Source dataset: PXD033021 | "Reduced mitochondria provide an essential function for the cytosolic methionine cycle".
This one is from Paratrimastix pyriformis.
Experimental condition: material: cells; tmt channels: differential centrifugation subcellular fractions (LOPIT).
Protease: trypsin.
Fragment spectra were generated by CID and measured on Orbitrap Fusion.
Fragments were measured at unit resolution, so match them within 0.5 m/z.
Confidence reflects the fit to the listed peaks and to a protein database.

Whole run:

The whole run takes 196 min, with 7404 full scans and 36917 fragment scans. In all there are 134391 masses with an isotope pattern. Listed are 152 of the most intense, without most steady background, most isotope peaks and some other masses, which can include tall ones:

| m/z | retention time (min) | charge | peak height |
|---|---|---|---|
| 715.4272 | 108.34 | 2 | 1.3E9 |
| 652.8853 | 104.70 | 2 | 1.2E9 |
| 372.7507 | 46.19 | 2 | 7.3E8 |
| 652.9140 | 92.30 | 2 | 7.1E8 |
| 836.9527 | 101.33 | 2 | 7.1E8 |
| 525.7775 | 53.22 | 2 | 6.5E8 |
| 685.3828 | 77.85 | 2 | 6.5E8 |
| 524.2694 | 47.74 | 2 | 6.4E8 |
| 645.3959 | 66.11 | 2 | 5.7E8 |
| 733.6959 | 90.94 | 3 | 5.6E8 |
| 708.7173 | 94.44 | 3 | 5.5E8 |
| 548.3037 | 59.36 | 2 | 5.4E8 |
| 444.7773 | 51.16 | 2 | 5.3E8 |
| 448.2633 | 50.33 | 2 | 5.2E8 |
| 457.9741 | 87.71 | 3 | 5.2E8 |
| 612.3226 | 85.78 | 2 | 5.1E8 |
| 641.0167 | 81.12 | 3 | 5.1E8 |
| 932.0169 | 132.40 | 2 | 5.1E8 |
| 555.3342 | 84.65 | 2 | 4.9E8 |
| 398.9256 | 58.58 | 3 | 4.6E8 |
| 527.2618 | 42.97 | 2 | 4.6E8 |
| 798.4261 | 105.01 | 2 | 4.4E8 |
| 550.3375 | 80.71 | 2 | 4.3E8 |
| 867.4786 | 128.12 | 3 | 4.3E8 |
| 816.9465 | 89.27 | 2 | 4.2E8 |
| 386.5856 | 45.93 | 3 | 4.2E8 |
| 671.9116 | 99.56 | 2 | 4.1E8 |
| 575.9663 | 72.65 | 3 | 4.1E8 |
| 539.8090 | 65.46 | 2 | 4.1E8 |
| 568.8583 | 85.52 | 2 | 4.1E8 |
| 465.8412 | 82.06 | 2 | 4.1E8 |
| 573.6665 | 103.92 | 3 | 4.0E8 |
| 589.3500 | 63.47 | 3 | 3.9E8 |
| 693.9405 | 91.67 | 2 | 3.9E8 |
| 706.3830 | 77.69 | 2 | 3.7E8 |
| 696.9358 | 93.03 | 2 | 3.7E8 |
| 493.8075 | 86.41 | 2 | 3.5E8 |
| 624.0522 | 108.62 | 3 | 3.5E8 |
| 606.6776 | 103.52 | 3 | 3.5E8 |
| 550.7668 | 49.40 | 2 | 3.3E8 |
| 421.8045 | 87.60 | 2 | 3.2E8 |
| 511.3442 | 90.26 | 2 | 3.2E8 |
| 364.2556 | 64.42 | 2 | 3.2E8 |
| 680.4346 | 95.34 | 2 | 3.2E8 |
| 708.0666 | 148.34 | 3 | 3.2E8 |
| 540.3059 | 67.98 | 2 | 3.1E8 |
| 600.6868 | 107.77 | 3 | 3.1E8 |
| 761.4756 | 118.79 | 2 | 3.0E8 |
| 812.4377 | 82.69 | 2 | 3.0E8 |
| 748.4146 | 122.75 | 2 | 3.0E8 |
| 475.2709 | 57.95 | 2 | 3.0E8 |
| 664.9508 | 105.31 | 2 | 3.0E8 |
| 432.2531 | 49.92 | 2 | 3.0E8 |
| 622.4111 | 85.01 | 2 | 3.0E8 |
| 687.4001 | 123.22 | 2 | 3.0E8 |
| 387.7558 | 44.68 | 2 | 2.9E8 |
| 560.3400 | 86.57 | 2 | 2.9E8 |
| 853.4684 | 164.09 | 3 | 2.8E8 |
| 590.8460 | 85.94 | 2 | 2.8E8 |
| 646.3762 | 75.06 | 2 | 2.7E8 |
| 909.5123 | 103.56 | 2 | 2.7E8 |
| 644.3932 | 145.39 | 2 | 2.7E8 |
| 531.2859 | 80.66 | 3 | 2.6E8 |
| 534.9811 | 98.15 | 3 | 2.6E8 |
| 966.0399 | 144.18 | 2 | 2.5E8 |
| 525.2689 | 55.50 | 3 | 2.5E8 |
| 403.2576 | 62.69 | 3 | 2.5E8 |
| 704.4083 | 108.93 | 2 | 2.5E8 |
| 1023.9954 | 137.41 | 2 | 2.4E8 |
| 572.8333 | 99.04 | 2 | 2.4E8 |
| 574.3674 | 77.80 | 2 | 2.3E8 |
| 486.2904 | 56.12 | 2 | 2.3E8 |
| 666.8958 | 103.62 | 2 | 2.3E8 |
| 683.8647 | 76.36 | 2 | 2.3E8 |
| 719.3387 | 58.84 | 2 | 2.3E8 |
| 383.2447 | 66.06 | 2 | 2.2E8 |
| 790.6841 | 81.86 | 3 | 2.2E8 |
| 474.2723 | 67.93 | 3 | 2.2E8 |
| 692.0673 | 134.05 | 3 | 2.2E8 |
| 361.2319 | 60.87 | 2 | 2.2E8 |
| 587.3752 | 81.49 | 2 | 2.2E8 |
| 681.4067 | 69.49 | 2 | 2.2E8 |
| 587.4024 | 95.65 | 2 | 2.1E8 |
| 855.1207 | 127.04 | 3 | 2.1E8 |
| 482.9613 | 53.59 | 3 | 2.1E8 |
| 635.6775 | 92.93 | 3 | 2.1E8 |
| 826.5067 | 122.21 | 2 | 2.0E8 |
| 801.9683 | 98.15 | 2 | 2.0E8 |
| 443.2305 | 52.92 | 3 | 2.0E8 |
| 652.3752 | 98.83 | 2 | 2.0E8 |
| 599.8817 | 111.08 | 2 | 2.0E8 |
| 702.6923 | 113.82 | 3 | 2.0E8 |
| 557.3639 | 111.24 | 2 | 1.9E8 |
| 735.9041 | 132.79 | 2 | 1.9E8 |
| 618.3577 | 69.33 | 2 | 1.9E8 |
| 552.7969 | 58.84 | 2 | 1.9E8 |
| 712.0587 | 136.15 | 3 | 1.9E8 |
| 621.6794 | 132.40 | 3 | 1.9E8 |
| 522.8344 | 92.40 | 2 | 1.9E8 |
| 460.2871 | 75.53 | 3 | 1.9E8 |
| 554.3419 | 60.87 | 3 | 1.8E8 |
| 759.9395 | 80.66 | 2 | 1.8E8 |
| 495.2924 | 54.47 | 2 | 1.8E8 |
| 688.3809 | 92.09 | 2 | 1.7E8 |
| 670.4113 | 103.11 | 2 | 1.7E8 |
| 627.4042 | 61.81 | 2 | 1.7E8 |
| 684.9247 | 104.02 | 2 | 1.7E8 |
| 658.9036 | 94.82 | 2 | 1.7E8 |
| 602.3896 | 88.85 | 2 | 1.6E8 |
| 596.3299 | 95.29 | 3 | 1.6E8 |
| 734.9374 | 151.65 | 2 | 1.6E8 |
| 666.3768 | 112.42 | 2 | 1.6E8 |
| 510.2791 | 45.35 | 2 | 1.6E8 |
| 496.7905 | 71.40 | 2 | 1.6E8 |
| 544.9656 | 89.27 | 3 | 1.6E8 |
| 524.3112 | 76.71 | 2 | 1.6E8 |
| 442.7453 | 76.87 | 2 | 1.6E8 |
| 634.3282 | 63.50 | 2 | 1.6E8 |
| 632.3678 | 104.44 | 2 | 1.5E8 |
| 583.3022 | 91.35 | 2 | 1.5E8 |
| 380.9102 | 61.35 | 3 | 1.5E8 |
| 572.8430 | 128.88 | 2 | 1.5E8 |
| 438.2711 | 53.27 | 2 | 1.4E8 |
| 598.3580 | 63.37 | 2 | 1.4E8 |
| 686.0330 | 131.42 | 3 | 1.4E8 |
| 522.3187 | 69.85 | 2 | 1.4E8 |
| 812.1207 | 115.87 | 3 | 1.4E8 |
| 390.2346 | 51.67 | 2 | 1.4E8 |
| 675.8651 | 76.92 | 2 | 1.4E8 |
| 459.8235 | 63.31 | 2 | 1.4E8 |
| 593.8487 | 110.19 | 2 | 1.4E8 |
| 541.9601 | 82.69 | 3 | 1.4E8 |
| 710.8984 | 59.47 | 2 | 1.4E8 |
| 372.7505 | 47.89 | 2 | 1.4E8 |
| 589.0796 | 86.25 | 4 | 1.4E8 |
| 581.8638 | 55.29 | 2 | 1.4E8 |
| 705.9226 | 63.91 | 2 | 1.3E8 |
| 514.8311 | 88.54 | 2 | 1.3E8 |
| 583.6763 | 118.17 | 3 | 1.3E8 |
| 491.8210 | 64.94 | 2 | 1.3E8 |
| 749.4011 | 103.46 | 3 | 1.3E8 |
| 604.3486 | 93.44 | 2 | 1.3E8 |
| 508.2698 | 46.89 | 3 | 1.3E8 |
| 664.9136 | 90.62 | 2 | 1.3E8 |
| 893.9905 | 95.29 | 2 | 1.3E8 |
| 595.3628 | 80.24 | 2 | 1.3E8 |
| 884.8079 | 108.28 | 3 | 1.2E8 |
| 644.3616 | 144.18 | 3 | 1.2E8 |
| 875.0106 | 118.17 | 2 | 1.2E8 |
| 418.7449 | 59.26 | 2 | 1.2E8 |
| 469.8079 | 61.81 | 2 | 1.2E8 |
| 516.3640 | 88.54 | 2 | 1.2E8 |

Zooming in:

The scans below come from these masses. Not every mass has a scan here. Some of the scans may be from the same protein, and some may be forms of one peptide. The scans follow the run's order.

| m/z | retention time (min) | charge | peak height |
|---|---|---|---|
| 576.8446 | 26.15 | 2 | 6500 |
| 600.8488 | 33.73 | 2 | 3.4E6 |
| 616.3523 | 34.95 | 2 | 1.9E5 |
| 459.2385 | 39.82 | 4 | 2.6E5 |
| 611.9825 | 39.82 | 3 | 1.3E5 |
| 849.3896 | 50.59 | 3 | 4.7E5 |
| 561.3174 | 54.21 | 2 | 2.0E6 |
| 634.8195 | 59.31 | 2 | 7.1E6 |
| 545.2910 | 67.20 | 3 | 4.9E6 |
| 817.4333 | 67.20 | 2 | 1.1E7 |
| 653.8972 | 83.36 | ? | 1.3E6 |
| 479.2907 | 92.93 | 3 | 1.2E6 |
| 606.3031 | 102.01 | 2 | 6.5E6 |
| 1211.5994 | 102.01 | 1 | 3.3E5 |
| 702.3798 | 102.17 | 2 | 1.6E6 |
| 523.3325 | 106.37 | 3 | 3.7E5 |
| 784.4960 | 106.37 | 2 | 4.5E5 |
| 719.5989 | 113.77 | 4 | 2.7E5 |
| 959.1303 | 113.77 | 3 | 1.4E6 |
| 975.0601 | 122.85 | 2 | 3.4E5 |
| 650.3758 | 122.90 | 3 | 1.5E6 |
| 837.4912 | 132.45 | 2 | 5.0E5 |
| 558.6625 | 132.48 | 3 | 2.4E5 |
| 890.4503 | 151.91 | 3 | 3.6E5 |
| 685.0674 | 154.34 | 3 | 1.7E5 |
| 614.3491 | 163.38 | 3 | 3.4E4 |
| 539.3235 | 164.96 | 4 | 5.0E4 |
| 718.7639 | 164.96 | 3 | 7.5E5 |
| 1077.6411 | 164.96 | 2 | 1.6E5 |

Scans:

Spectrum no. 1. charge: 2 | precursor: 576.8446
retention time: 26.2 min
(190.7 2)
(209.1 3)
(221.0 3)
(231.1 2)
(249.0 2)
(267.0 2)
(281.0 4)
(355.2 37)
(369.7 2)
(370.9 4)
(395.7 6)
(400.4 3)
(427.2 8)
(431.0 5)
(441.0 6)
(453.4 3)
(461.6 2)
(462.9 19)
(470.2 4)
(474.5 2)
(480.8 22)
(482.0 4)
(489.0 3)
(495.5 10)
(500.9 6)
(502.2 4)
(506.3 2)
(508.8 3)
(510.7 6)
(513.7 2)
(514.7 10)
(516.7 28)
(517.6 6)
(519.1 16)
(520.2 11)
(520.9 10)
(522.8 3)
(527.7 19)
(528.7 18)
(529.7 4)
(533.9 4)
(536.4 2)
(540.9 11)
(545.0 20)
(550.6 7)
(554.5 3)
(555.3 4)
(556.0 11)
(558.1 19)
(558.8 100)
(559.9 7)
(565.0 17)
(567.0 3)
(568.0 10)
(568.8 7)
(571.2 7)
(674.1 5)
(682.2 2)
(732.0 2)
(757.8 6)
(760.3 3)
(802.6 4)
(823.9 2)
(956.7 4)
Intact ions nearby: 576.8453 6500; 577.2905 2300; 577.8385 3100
Ion assignments: no assignments
Putative IDs: unassigned

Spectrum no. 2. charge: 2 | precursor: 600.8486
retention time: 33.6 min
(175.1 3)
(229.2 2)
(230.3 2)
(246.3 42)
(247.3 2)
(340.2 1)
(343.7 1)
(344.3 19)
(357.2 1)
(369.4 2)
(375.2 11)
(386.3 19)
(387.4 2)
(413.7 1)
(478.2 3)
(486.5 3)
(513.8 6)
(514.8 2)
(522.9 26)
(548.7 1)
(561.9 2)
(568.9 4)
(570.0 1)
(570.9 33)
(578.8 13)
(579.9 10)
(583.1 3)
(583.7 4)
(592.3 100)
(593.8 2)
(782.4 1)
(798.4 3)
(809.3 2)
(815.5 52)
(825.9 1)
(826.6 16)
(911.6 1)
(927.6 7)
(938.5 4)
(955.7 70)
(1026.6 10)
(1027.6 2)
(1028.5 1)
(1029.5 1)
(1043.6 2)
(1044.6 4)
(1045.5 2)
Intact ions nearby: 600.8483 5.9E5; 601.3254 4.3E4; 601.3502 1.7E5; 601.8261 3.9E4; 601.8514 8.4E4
Ion assignments: 175.1 is y1 +R | 246.3 is y2 +A | 375.2 is y3 +E | 815.5 is y7 | 386.3 is b1 +[+229.1629]-R | 826.6 is b5 | 955.7 is b6 +E | 1026.6 is b7 +A | 513.8 is b7++ | 229.2 is y2-NH3 | 798.4 is y7-NH3 | 938.5 is b6-NH3 | 927.6 is a6 | 592.3 is parent-H2O++ | 387.4 is b1 iso1 | 1027.6 is b7 iso1
Putative IDs:
#1 [+229.1629]-RPITEEAR | 65%

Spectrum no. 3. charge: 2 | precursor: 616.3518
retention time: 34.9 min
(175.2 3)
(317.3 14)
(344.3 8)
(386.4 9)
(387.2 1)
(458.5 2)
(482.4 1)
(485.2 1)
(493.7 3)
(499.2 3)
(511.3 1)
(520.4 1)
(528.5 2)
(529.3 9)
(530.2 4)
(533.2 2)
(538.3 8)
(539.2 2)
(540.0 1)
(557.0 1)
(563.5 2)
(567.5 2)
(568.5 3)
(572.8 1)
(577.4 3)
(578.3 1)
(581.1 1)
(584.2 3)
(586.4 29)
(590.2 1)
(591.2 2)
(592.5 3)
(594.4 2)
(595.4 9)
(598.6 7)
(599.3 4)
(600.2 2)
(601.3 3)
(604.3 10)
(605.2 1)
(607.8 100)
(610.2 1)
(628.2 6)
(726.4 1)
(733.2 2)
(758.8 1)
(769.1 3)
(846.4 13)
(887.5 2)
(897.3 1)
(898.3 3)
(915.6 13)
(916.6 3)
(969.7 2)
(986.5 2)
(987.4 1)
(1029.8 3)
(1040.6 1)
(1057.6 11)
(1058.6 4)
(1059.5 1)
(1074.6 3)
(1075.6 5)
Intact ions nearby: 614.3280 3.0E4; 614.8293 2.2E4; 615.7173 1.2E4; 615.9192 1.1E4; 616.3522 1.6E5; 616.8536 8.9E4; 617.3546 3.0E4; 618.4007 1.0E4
Ion assignments: 175.2 is y1 +R | 317.3 is y3 +AA | 604.3 is y6 +ASE | 733.2 is y7 +E | 846.4 is y8 +L | 386.4 is b1 +[+229.1629]-R | 915.6 is b6 | 986.5 is b7 +A | 1057.6 is b8 +A | 529.3 is b8++ | 586.4 is y6-H2O | 607.8 is parent-H2O++ | 387.2 is b1 iso1 | 605.2 is y6 iso1 | 916.6 is b6 iso1 | 987.4 is b7 iso1 | 1058.6 is b8 iso1
Putative IDs:
#1 [+229.1629]-RLEASEAAR | 99%

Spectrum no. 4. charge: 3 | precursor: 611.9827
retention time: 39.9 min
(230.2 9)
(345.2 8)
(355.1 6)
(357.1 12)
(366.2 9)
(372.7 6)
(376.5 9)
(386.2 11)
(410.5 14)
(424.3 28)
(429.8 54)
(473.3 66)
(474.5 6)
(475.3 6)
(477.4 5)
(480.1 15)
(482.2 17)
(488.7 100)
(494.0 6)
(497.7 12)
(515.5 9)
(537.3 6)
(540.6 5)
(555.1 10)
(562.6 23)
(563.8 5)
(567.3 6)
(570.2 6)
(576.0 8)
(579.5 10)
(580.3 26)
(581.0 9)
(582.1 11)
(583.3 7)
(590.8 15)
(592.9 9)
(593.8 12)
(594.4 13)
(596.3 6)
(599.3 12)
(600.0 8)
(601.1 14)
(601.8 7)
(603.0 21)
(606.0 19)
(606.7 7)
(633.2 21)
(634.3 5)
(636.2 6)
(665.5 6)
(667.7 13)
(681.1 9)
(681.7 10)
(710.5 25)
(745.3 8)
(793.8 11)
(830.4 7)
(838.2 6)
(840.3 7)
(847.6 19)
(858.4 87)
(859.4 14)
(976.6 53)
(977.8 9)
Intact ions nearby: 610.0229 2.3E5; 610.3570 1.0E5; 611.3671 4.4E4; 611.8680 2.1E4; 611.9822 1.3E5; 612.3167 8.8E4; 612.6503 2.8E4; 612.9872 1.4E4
Ion assignments: 473.3 is y2 +PK[+229.1629] | 633.2 is y3 +C[+57.0215] | 858.4 is y5 +PQ | 429.8 is y5++ | 562.6 is y7++ +HE | 745.3 is y10++ +HEV | 345.2 is b1 +[+229.1629]-D | 482.2 is b2 +H | 710.5 is b4 +EV | 847.6 is b5 +H | 424.3 is b5++ | 976.6 is b6 +E | 488.7 is b6++ | 537.3 is b7++ +P | 681.7 is b9++ +QC[+57.0215] | 606.0 is parent-H2O+++ | 474.5 is y2 iso1 | 634.3 is y3 iso1 | 859.4 is y5 iso1 | 977.8 is b6 iso1
Putative IDs:
#1 [+229.1629]-DHEVHEPQC[+57.0215]PK[+229.1629] | 99%

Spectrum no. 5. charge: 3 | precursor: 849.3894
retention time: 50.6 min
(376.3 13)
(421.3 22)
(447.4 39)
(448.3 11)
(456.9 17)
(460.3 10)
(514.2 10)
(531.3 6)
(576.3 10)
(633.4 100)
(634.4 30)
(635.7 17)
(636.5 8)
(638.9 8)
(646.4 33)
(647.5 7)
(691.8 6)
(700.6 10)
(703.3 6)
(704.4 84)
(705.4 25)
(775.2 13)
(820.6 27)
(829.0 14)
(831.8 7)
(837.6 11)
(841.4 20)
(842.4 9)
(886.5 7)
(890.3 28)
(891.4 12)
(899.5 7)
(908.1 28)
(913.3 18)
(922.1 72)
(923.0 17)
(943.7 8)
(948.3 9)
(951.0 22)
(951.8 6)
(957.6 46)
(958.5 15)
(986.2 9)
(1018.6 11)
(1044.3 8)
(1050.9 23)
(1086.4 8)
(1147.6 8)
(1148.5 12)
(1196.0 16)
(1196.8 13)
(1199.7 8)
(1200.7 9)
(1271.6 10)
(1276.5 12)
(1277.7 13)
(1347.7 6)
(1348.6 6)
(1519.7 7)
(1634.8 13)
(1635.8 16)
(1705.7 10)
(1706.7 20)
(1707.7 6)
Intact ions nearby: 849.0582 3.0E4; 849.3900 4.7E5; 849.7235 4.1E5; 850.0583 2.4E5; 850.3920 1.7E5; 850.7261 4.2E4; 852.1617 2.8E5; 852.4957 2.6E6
Ion assignments: 376.3 is y1 +K[+229.1629] | 447.4 is y2 +A | 576.3 is y3 +E | 633.4 is y4 +G | 704.4 is y5 +A | 841.4 is y6 +H | 421.3 is y6++ | 456.9 is y7++ +A | 1199.7 is y10 +GDD | 635.7 is y11++ +A | 700.6 is y12++ +E | 829.0 is y14++ +QE | 886.5 is y15++ +D | 951.0 is y16++ +E | 1044.3 is y18++ +AD | 460.3 is b2 +[+229.1629]-TE | 531.3 is b3 +A | 646.4 is b4 +D | 890.3 is b6 +ED | 1018.6 is b7 +Q | 1147.6 is b8 +E | 1276.5 is b9 +E | 638.9 is b9++ | 1347.7 is b10 +A | 1519.7 is b12 +GD | 1634.8 is b13 +D | 1705.7 is b14 +A | 922.1 is b15++ +H | 957.6 is b16++ +A | 986.2 is b17++ +G | 1086.4 is b19++ +EA | 448.3 is y2 iso1 | 634.4 is y4 iso1 | 647.5 is b4 iso1 | 705.4 is y5 iso1 | 842.4 is y6 iso1 | 891.4 is b6 iso1 | 1348.6 is b10 iso1 | 1635.8 is b13 iso1
Putative IDs:
#1 [+229.1629]-TEADEDQEEAGDDAHAGEAK[+229.1629] | 99%

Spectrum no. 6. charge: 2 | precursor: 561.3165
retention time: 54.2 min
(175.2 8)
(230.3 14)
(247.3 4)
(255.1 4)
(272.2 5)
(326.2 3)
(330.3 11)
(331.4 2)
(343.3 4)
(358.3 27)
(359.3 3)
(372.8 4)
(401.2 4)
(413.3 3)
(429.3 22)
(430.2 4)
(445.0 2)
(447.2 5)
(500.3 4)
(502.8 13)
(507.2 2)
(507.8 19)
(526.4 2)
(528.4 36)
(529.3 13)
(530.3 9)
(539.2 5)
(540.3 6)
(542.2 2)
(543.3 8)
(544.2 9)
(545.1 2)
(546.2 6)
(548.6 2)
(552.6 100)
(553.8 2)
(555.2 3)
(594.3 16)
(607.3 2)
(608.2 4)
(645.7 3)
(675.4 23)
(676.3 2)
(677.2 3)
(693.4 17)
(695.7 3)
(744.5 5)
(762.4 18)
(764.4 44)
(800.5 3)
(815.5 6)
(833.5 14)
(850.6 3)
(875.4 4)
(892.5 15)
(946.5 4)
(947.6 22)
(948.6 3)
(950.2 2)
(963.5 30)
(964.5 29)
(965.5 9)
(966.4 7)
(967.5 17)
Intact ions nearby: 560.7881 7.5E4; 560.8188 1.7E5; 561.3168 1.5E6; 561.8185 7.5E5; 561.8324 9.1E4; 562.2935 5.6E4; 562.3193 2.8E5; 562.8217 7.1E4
Ion assignments: 175.2 is y1 +R | 447.2 is y4 +SAN | 594.3 is y5 +F | 693.4 is y6 +V | 764.4 is y7 +A | 358.3 is b1 +[+229.1629]-Q | 429.3 is b2 +A | 528.4 is b3 +V | 675.4 is b4 +F | 762.4 is b5 +S | 833.5 is b6 +A | 947.6 is b7 +N | 272.2 is y2-NH3 | 343.3 is y3-NH3 | 744.5 is b5-H2O | 815.5 is b6-H2O | 330.3 is a1 | 401.2 is a2 | 500.3 is a3 | 552.6 is parent-H2O++ | 359.3 is b1 iso1 | 529.3 is b3 iso1 | 948.6 is b7 iso1
Putative IDs:
#1 [+229.1629]-QAVFSANR | 99%

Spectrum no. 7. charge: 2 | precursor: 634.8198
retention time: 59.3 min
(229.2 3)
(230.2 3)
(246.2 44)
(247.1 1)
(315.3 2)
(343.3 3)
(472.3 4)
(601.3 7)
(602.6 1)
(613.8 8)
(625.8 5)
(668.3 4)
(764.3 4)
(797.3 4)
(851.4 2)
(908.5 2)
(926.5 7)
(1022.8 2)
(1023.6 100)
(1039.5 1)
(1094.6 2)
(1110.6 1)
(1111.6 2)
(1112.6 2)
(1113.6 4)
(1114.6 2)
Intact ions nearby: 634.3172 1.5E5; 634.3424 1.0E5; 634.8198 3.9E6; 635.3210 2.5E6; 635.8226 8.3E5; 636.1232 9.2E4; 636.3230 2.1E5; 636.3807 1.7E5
Ion assignments: 246.2 is y2 +AR | 668.3 is y6 | 797.3 is y7 +E | 926.5 is y8 +E | 343.3 is b1 +[+229.1629]-I | 472.3 is b2 +E | 601.3 is b3 +E | 764.3 is b4 +Y | 851.4 is b5 +S | 1023.6 is b7 +GD | 1094.6 is b8 +A | 229.2 is y2-NH3 | 315.3 is a1 | 625.8 is parent-H2O++
Putative IDs:
#1 [+229.1629]-IEEYSGDAR | 99%

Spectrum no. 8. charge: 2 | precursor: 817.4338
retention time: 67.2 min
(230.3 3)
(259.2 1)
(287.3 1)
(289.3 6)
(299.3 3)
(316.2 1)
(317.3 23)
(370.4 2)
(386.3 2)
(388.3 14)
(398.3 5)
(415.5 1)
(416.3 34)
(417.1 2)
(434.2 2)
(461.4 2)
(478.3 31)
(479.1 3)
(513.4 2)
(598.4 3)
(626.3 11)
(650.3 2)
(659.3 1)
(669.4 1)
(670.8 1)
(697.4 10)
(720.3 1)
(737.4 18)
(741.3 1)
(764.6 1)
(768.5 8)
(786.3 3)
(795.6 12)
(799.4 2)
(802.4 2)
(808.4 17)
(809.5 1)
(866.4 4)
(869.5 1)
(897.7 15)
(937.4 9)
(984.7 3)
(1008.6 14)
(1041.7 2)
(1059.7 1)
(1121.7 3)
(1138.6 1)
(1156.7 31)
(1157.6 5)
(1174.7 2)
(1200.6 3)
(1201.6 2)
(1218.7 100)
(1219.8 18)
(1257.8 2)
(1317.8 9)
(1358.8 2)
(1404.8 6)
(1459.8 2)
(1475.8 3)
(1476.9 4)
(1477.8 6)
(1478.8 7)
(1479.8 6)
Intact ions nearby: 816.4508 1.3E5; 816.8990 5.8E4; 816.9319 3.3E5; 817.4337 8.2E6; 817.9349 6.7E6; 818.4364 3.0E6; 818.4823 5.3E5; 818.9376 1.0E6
Ion assignments: 478.3 is y4 | 737.4 is y7 +SGD | 866.4 is y8 +E | 937.4 is y9 +A | 1008.6 is y10 +A | 1121.7 is y11 +I | 1218.7 is y12 +P | 1317.8 is y13 +V | 317.3 is b1 +[+229.1629]-S | 416.3 is b2 +V | 513.4 is b3 +P | 626.3 is b4 +I | 697.4 is b5 +A | 768.5 is b6 +A | 897.7 is b7 +E | 984.7 is b8 +S | 1156.7 is b10 +GD | 1200.6 is y12-H2O | 398.3 is b2-H2O | 289.3 is a1 | 388.3 is a2 | 598.4 is a4 | 808.4 is parent-H2O++ | 417.1 is b2 iso1 | 479.1 is y4 iso1 | 1157.6 is b10 iso1 | 1219.8 is y12 iso1
Putative IDs:
#1 [+229.1629]-SVPIAAESGDTTTR | 99%

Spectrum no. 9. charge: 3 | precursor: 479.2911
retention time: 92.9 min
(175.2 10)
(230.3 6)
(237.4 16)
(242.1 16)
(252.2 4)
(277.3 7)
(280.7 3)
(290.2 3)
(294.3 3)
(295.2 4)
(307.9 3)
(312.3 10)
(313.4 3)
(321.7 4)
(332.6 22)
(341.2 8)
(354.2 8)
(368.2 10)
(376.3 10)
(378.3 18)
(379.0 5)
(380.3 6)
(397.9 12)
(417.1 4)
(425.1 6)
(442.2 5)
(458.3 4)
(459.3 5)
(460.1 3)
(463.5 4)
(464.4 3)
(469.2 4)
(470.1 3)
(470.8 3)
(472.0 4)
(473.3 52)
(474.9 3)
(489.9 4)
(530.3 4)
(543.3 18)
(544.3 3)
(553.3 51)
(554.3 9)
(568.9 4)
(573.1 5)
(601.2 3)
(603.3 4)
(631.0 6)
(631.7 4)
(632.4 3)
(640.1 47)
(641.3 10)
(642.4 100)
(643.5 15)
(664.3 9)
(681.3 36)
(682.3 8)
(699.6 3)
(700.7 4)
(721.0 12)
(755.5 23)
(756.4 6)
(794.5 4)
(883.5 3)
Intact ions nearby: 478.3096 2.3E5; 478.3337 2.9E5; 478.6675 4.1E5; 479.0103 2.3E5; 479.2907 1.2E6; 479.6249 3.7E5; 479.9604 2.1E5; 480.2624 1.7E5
Ion assignments: 175.2 is y1 +R | 312.3 is y2 +H | 242.1 is y4++ +GI | 553.3 is y5 +A | 277.3 is y5++ | 681.3 is y6 +Q | 341.2 is y6++ | 794.5 is y7 +I | 397.9 is y7++ | 543.3 is b3 +[+229.1629]-IEA | 642.4 is b4 +V | 755.5 is b5 +I | 378.3 is b5++ | 883.5 is b6 +Q | 295.2 is y2-NH3 | 664.3 is y6-NH3 | 473.3 is parent-H2O+++ | 544.3 is b3 iso1 | 554.3 is y5 iso1 | 643.5 is b4 iso1 | 682.3 is y6 iso1 | 756.4 is b5 iso1
Putative IDs:
#1 [+229.1629]-IEAVIQAGIHR | 99%

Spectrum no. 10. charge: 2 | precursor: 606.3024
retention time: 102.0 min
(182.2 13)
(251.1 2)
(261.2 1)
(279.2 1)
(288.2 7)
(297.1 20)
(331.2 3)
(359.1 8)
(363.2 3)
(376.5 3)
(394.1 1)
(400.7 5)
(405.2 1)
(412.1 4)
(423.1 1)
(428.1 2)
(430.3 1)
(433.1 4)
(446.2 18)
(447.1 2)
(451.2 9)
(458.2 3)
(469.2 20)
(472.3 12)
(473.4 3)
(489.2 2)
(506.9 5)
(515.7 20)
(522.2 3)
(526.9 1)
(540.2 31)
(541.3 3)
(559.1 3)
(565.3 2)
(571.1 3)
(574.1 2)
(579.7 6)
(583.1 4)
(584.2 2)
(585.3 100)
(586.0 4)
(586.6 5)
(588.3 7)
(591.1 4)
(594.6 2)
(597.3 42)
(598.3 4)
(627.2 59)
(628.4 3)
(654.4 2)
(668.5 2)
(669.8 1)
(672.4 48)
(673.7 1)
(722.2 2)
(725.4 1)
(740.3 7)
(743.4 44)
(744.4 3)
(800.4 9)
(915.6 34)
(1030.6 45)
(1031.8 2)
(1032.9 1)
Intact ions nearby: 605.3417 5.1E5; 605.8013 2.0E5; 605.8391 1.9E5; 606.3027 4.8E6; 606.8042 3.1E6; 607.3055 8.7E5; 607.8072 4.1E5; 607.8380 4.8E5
Ion assignments: 182.2 is y1 +Y | 297.1 is y2 +D | 412.1 is y3 +D | 469.2 is y4 +G | 540.2 is y5 +A | 627.2 is y6 +S | 740.3 is y7 +I | 359.1 is b1 +[+229.1629]-E | 472.3 is b2 +I | 585.3 is b3 +I | 672.4 is b4 +S | 743.4 is b5 +A | 800.4 is b6 +G | 915.6 is b7 +D | 1030.6 is b8 +D | 451.2 is y4-H2O | 522.2 is y5-H2O | 331.2 is a1 | 597.3 is parent-H2O++ | 473.4 is b2 iso1 | 541.3 is y5 iso1 | 628.4 is y6 iso1 | 744.4 is b5 iso1
Putative IDs:
#1 [+229.1629]-EIISAGDDY | 99%

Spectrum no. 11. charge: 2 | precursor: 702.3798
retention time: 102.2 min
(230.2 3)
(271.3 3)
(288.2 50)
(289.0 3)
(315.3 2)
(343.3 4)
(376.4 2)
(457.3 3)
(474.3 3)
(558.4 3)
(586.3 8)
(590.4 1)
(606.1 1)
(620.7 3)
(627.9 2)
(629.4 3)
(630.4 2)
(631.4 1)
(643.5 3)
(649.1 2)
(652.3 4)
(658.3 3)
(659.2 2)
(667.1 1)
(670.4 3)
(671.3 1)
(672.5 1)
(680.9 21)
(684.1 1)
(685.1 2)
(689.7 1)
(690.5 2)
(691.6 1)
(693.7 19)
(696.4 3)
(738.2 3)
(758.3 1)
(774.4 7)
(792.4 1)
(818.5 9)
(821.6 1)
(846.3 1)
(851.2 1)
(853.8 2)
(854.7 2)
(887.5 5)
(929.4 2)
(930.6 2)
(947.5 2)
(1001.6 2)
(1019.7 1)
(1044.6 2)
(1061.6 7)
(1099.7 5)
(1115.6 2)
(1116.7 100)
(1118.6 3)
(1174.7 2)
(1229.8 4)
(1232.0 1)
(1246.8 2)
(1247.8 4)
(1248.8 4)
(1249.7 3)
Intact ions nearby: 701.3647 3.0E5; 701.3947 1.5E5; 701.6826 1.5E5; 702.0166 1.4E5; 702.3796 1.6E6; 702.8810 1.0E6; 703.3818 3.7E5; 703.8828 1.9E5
Ion assignments: 288.2 is y2 +LR | 818.5 is y7 | 947.5 is y8 +E | 474.3 is y8++ | 1061.6 is y9 +N | 343.3 is b1 +[+229.1629]-L | 457.3 is b2 +N | 586.3 is b3 +E | 643.5 is b4 +G | 774.4 is b5 +M | 887.5 is b6 +L | 1001.6 is b7 +N | 1116.7 is b8 +D | 1229.8 is b9 +L | 271.3 is y2-NH3 | 930.6 is y8-NH3 | 1099.7 is b8-NH3 | 558.4 is a3 | 693.7 is parent-H2O++
Putative IDs:
#1 [+229.1629]-LNEGMLNDLR | 99%

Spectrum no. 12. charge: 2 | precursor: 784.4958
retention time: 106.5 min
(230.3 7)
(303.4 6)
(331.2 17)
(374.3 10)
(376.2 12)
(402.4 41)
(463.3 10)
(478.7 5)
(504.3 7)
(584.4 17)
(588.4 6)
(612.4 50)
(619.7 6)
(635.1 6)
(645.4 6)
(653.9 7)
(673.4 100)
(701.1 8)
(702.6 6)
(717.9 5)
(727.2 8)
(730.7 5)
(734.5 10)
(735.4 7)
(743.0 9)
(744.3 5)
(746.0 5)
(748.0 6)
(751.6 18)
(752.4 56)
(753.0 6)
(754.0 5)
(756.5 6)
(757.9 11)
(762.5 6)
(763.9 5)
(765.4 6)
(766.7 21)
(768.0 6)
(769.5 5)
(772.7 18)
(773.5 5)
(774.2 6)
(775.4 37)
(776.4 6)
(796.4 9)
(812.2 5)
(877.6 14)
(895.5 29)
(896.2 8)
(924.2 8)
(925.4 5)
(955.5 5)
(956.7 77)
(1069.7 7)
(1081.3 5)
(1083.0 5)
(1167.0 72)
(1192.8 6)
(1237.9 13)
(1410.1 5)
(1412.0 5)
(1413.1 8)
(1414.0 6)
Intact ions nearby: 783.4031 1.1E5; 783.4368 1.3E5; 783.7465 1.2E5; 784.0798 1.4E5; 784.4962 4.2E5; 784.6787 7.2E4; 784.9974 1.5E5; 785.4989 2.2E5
Ion assignments: 376.2 is y1 +K[+229.1629] | 463.3 is y2 +S | 673.4 is y4 +PL | 772.7 is y5 +V | 956.7 is y7 +PS | 1069.7 is y8 +L | 1167.0 is y9 +P | 1237.9 is y10 +A | 619.7 is y10++ | 331.2 is b1 +[+229.1629]-T | 402.4 is b2 +A | 612.4 is b4 +PL | 796.4 is b6 +PS | 895.5 is b7 +V | 1192.8 is b10 +PLS | 877.6 is b7-H2O | 303.4 is a1 | 374.3 is a2 | 584.4 is a4 or y9++ | 775.4 is parent-H2O++
Putative IDs:
#1 [+229.1629]-TAPLPSVPLSK[+229.1629] | 99%

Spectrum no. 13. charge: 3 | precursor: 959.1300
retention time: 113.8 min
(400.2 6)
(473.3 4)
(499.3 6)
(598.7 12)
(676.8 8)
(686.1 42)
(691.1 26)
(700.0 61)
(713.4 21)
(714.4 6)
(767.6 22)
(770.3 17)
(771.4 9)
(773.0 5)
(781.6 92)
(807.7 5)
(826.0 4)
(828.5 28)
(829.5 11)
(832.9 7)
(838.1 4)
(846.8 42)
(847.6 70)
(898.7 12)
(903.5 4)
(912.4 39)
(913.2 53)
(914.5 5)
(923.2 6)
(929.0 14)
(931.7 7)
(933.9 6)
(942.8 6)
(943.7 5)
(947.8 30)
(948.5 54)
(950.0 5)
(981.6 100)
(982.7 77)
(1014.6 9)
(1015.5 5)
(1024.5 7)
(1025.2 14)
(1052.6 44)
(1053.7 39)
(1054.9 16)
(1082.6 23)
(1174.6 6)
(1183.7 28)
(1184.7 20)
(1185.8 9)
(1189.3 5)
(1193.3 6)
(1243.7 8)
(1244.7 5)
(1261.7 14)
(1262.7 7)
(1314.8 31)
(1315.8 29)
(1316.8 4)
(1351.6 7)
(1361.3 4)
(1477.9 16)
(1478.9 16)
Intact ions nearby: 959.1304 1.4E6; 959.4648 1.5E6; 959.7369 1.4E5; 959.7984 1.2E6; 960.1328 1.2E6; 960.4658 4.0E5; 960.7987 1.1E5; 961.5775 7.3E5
Ion assignments: 473.3 is y4 | 770.3 is y7 +PSL | 981.6 is y9 +PN | 1052.6 is y10 +A | 1183.7 is y11 +M | 1314.8 is y12 +M | 1477.9 is y13 +Y | 931.7 is y16++ +C[+57.0215]SH | 1024.5 is y18++ +GE | 1189.3 is y21++ +VDD | 400.2 is b2 +[+229.1629]-GL | 499.3 is b3 +V | 598.7 is b4 +V | 713.4 is b5 +D | 828.5 is b6 +D | 1014.6 is b8 +GE | 1174.6 is b9 +C[+57.0215] | 1261.7 is b10 +S | 700.0 is b11++ +H | 781.6 is b12++ +Y | 846.8 is b13++ +M | 912.4 is b14++ +M | 947.8 is b15++ +A | 1243.7 is b10-H2O | 838.1 is b13-H2O++ | 903.5 is b14-H2O++ | 714.4 is b5 iso1 | 771.4 is y7 iso1 | 829.5 is b6 iso1 | 982.7 is y9 iso1 | 1015.5 is b8 iso1 | 1184.7 is y11 iso1 | 1244.7 is b10-H2O iso1 | 1262.7 is b10 iso1 | 1315.8 is y12 iso1 | 1478.9 is y13 iso1
Putative IDs:
#1 [+229.1629]-GLVVDDGEC[+57.0215]SHYMMAPNPSLANIR | 99%

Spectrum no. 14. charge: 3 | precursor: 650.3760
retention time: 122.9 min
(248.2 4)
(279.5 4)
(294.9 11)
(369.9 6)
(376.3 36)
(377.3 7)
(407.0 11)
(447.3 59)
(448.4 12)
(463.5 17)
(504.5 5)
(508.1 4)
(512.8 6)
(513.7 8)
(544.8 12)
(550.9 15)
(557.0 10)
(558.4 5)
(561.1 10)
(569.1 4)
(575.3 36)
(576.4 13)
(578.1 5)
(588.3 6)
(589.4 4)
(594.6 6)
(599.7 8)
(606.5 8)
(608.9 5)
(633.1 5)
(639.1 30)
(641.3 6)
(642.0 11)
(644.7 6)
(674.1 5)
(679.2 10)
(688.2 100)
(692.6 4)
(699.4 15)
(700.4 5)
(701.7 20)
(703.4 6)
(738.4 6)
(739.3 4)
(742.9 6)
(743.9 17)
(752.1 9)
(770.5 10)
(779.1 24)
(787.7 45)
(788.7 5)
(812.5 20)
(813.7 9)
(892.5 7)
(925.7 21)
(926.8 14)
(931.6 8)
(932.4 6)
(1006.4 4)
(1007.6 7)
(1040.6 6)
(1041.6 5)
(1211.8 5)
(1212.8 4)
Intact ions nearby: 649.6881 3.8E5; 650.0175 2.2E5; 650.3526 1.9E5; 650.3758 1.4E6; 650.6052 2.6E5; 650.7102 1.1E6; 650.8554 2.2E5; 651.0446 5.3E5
Ion assignments: 376.3 is y1 +K[+229.1629] | 447.3 is y2 +A | 575.3 is y3 +Q | 738.4 is y4 +Y | 369.9 is y4++ | 512.8 is y7++ +DGN | 699.4 is b4 | 812.5 is b5 +L | 407.0 is b5++ | 925.7 is b6 +I | 463.5 is b6++ | 1040.6 is b7 +D | 1211.8 is b9 +GN | 606.5 is b9++ | 688.2 is b10++ +Y | 752.1 is b11++ +Q | 787.7 is b12++ +A | 892.5 is y6-NH3 | 679.2 is b10-H2O++ | 742.9 is b11-H2O++ | 377.3 is y1 iso1 | 448.4 is y2 iso1 | 576.4 is y3 iso1 | 700.4 is b4 iso1 | 813.7 is b5 iso1 | 926.8 is b6 iso1 | 1041.6 is b7 iso1 | 1212.8 is b9 iso1
Putative IDs:
#1 [+229.1629]-LENILIDGNYQAK[+229.1629] | 99%

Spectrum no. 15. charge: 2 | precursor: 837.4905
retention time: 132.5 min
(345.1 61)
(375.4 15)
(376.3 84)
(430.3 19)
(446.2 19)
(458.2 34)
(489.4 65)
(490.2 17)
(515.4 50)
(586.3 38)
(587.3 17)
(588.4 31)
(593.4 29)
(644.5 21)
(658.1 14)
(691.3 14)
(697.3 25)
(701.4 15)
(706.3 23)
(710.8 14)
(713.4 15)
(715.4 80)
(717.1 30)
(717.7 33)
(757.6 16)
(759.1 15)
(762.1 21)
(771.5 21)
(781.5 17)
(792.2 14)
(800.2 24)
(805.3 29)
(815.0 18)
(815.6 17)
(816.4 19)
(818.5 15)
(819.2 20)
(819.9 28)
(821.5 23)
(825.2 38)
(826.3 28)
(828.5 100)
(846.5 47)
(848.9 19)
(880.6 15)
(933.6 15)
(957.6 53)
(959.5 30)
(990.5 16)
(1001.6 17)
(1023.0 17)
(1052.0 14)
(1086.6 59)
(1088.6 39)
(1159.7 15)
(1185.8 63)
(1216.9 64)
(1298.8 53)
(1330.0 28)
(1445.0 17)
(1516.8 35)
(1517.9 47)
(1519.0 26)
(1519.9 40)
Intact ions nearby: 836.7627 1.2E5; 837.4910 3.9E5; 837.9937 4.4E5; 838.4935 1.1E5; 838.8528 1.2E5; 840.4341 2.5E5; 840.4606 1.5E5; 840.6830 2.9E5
Ion assignments: 376.3 is y1 +K[+229.1629] | 489.4 is y2 +I | 588.4 is y3 +V | 717.7 is y4 +E | 846.5 is y5 +E | 959.5 is y6 +I | 1088.6 is y7 +E | 1159.7 is y8 +A | 1216.9 is y9 +G | 1330.0 is y10 +I | 345.1 is b1 +[+229.1629]-D | 458.2 is b2 +I | 515.4 is b3 +G | 586.3 is b4 +A | 715.4 is b5 +E | 957.6 is b7 +IE | 1086.6 is b8 +E | 1185.8 is b9 +V | 1298.8 is b10 +I | 697.3 is b5-H2O | 430.3 is a2 | 490.2 is y2 iso1 | 587.3 is b4 iso1
Putative IDs:
#1 [+229.1629]-DIGAEIEEVIK[+229.1629] | 99%

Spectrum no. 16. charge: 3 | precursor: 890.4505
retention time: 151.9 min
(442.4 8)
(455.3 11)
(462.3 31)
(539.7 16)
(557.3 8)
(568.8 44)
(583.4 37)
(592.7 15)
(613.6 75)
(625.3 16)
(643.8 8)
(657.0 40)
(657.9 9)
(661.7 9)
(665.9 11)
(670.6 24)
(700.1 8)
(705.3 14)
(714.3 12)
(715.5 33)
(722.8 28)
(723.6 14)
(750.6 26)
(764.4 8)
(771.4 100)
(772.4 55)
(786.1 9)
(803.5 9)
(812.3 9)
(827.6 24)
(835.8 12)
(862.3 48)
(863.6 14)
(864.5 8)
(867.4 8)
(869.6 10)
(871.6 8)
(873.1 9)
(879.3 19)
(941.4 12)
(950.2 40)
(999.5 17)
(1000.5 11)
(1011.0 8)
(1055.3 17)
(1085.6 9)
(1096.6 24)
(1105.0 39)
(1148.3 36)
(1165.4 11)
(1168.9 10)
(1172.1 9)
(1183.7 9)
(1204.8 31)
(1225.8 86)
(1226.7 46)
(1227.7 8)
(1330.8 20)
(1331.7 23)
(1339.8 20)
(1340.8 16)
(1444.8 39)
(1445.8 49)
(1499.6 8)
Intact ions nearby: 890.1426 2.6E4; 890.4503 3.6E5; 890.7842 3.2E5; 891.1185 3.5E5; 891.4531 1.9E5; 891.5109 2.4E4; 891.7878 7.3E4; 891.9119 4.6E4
Ion assignments: 462.3 is y4 | 999.5 is y9 | 1225.8 is y11 +PE | 613.6 is y11++ | 1339.8 is y12 +N | 670.6 is y12++ | 442.4 is b2 +[+229.1629]-IV | 557.3 is b3 +D | 715.5 is b5 +SA | 862.3 is b6 +F | 1096.6 is b8 +SM[+15.9949] | 1183.7 is b9 +S | 1330.8 is b10 +F | 1444.8 is b11 +N | 722.8 is b11++ | 835.8 is b13++ +PE | 950.2 is b15++ +LD | 1055.3 is b17++ +PL | 1105.0 is b18++ +V | 1204.8 is b20++ +EA | 869.6 is y8-NH3 | 771.4 is y7 or b12++ | 1000.5 is y9 iso1 | 1226.7 is y11 iso1 | 1340.8 is y12 iso1
Putative IDs:
#1 [+229.1629]-IVDSAFSM[+15.9949]SFNPELDPLVEASR | 99%

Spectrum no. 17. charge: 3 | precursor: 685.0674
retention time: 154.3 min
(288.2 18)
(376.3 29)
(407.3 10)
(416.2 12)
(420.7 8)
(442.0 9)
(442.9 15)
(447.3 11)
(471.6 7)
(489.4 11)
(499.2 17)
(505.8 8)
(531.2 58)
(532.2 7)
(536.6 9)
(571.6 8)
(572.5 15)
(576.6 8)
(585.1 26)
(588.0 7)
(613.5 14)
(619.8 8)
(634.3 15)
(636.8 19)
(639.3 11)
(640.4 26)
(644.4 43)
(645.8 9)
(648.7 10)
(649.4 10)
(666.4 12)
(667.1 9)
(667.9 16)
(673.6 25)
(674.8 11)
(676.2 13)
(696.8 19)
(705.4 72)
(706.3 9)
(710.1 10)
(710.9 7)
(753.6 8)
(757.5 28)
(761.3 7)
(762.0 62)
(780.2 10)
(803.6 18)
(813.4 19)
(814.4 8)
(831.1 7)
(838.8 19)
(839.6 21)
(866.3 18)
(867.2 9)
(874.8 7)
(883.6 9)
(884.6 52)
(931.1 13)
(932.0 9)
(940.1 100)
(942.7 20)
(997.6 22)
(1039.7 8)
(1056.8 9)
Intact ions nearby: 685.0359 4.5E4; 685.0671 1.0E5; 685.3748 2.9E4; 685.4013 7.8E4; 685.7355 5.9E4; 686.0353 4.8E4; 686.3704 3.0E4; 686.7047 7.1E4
Ion assignments: 288.2 is y2 +IR | 416.2 is y3 +Q | 531.2 is y4 +D | 644.4 is y5 +L | 757.5 is y6 +L | 942.7 is y8 +GQ | 471.6 is y8++ | 1056.8 is y9 +N | 813.4 is b5 | 884.6 is b6 +A | 997.6 is b7 +L | 705.4 is b11++ | 762.0 is b12++ +L | 883.6 is b14++ +DQ | 940.1 is b15++ +I | 874.8 is b14-H2O++ | 585.1 is b9++ or y10++ | 532.2 is y4 iso1 | 814.4 is b5 iso1
Putative IDs:
#1 [+229.1629]-LVELEALNGQLLDQIR | 99%

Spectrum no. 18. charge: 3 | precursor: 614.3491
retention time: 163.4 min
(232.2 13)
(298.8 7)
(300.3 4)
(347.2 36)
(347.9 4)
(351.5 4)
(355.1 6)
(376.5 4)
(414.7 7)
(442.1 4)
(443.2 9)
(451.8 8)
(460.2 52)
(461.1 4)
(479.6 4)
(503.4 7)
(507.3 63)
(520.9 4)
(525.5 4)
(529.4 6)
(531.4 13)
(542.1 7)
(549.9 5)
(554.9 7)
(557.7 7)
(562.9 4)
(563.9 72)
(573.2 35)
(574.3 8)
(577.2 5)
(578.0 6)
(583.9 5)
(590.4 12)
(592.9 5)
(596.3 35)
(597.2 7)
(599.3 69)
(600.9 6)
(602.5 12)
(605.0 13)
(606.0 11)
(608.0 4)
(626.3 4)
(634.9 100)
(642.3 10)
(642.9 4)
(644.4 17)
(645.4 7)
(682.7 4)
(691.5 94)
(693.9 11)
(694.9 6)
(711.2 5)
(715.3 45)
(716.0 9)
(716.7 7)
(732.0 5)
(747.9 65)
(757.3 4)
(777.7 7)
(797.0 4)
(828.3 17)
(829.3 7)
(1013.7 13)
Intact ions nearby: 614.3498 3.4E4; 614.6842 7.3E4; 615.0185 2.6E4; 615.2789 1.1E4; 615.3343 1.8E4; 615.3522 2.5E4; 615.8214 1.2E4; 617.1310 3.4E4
Ion assignments: 232.2 is y2 +GR | 347.2 is y3 +D | 460.2 is y4 +L | 573.2 is y5 +I | 644.4 is y6 +A | 715.3 is y7 +A | 828.3 is y8 +L | 414.7 is y8++ | 529.4 is b3 +[+229.1629]-LAD | 642.3 is b4 +I | 757.3 is b5 +D | 507.3 is b7++ +QQ | 563.9 is b8++ +L | 599.3 is b9++ +A | 634.9 is b10++ +A | 691.5 is b11++ +I | 747.9 is b12++ +L | 590.4 is b9-H2O++ | 443.2 is y4-NH3 or b6++ | 461.1 is y4 iso1 | 574.3 is y5 iso1 | 645.4 is y6 iso1 | 829.3 is y8 iso1
Putative IDs:
#1 [+229.1629]-LADIDQQLAAILDGR | 99%

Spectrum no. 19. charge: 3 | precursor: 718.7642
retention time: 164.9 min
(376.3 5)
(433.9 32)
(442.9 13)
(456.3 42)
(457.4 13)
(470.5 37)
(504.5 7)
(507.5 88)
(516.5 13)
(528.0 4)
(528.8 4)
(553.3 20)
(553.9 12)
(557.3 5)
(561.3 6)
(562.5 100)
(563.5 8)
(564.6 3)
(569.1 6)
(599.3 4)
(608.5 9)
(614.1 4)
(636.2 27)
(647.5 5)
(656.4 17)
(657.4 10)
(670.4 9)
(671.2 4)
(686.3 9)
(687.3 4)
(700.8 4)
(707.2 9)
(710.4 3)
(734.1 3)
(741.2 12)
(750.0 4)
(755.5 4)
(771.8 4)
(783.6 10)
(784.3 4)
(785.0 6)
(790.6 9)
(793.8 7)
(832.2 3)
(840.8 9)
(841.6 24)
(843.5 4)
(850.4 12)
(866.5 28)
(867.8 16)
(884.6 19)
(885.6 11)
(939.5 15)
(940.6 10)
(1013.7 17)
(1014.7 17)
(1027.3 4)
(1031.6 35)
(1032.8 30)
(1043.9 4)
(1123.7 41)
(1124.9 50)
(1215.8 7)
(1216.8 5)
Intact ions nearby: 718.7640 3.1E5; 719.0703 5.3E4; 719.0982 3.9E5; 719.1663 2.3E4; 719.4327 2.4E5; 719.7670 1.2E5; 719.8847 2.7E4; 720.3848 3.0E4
Ion assignments: 456.3 is y4 | 656.4 is y6 +SI | 939.5 is y9 +PSV | 470.5 is y9++ | 1123.7 is y11 +PS | 562.5 is y11++ | 636.2 is y12++ +F | 686.3 is y13++ +T | 557.3 is b3 +[+229.1629]-VVE | 670.4 is b4 +L | 783.6 is b5 +L | 884.6 is b6 +T | 442.9 is b6++ | 1031.6 is b7 +F | 516.5 is b7++ | 1215.8 is b9 +PS | 608.5 is b9++ | 750.0 is b12++ +PSV | 850.4 is b14++ +SI | 553.3 is y11-H2O++ | 790.6 is y15-H2O++ | 866.5 is b6-H2O | 1013.7 is b7-H2O | 599.3 is b9-H2O++ | 741.2 is b12-H2O++ | 457.4 is y4 iso1 | 657.4 is y6 iso1 | 671.2 is b4 iso1 | 885.6 is b6 iso1 | 940.6 is y9 iso1 | 1216.8 is b9 iso1
Putative IDs:
#1 [+229.1629]-VVELLTFPSPSVSIPALR | 99%

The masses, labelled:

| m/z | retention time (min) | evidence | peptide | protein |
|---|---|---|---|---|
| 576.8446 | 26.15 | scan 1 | unknown | - |
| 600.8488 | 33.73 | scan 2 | [+229.1629]-RPITEEAR (uncertain) | Methionine aminopeptidase 2 (A0ABQ8UIP8), if the peptide is right |
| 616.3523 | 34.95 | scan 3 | [+229.1629]-RLEASEAAR | Uncharacterized protein (A0ABQ8UT70) |
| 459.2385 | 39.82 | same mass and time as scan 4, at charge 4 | [+229.1629]-DHEVHEPQC[+57.0215]PK[+229.1629] | RING-type E3 ubiquitin transferase (A0ABQ8UTV3) |
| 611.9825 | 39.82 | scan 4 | [+229.1629]-DHEVHEPQC[+57.0215]PK[+229.1629] | RING-type E3 ubiquitin transferase (A0ABQ8UTV3) |
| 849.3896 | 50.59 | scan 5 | [+229.1629]-TEADEDQEEAGDDAHAGEAK[+229.1629] | Methionine aminopeptidase 2 (A0ABQ8UIP8) |
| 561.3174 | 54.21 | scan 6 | [+229.1629]-QAVFSANR | Sec20 C-terminal domain-containing protein (A0ABQ8UQW5) |
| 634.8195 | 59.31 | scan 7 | [+229.1629]-IEEYSGDAR | Methionine aminopeptidase 2 (A0ABQ8UIP8) |
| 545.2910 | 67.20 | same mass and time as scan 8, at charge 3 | [+229.1629]-SVPIAAESGDTTTR | Methionine aminopeptidase 2 (A0ABQ8UIP8) |
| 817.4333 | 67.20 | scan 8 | [+229.1629]-SVPIAAESGDTTTR | Methionine aminopeptidase 2 (A0ABQ8UIP8) |
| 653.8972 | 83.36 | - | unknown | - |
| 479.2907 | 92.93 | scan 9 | [+229.1629]-IEAVIQAGIHR | Importin subunit alpha-1a (A0ABQ8U0J5) |
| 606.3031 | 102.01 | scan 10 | [+229.1629]-EIISAGDDY | Methionine aminopeptidase 2 (A0ABQ8UIP8) |
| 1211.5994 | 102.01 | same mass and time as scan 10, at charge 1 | [+229.1629]-EIISAGDDY | Methionine aminopeptidase 2 (A0ABQ8UIP8) |
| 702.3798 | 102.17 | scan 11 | [+229.1629]-LNEGMLNDLR | Methionine aminopeptidase 2 (A0ABQ8UIP8) |
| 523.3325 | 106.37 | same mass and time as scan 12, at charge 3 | [+229.1629]-TAPLPSVPLSK[+229.1629] | Methionine aminopeptidase 2 (A0ABQ8UIP8) |
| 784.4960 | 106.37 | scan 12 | [+229.1629]-TAPLPSVPLSK[+229.1629] | Methionine aminopeptidase 2 (A0ABQ8UIP8) |
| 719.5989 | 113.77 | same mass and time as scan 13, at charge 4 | [+229.1629]-GLVVDDGEC[+57.0215]SHYMMAPNPSLANIR | Methionine aminopeptidase 2 (A0ABQ8UIP8) |
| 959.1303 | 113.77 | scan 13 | [+229.1629]-GLVVDDGEC[+57.0215]SHYMMAPNPSLANIR | Methionine aminopeptidase 2 (A0ABQ8UIP8) |
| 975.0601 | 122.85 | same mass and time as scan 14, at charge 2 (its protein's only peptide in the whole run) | [+229.1629]-LENILIDGNYQAK[+229.1629] | MAP/microtubule affinity-regulating kinase 3 (A0ABQ8UQG4) (rests on one peptide) |
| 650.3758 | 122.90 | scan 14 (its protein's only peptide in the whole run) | [+229.1629]-LENILIDGNYQAK[+229.1629] | MAP/microtubule affinity-regulating kinase 3 (A0ABQ8UQG4) (rests on one peptide) |
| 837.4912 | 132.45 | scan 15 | [+229.1629]-DIGAEIEEVIK[+229.1629] | Methionine aminopeptidase 2 (A0ABQ8UIP8) |
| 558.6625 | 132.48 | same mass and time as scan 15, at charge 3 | [+229.1629]-DIGAEIEEVIK[+229.1629] | Methionine aminopeptidase 2 (A0ABQ8UIP8) |
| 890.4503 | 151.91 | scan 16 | [+229.1629]-IVDSAFSM[+15.9949]SFNPELDPLVEASR | Methionine aminopeptidase 2 (A0ABQ8UIP8) |
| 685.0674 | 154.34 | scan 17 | [+229.1629]-LVELEALNGQLLDQIR | Uncharacterized protein (A0ABQ8UT70) |
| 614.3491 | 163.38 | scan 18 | [+229.1629]-LADIDQQLAAILDGR | Uncharacterized protein (A0ABQ8UT70) |
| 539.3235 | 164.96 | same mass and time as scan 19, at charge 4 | [+229.1629]-VVELLTFPSPSVSIPALR | Importin subunit alpha-1a (A0ABQ8U0J5) |
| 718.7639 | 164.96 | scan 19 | [+229.1629]-VVELLTFPSPSVSIPALR | Importin subunit alpha-1a (A0ABQ8U0J5) |
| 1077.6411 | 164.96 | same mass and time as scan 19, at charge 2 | [+229.1629]-VVELLTFPSPSVSIPALR | Importin subunit alpha-1a (A0ABQ8U0J5) |

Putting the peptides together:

- Scans 3, 17 and 18: 3 peptides of Uncharacterized protein (PAPYR_1854, A0ABQ8UT70). These scans cover residues 132-140, 491-505 and 516-531 of its 851 residues.
- Scans 5, 7, 8, 10, 11, 12, 13, 15 and 16: 9 peptides of Methionine aminopeptidase 2 (PAPYR_4890, A0ABQ8UIP8). These scans cover residues 81-100, 110-120, 132-140, 153-162, 256-277, 295-305, 339-352, 370-393 and 468-476 of its 476 residues. Scan 2 may belong here too.
- Scans 9 and 19: 2 peptides of Importin subunit alpha-1a (PAPYR_13252, A0ABQ8U0J5). These scans cover residues 180-190 and 192-209 of its 418 residues.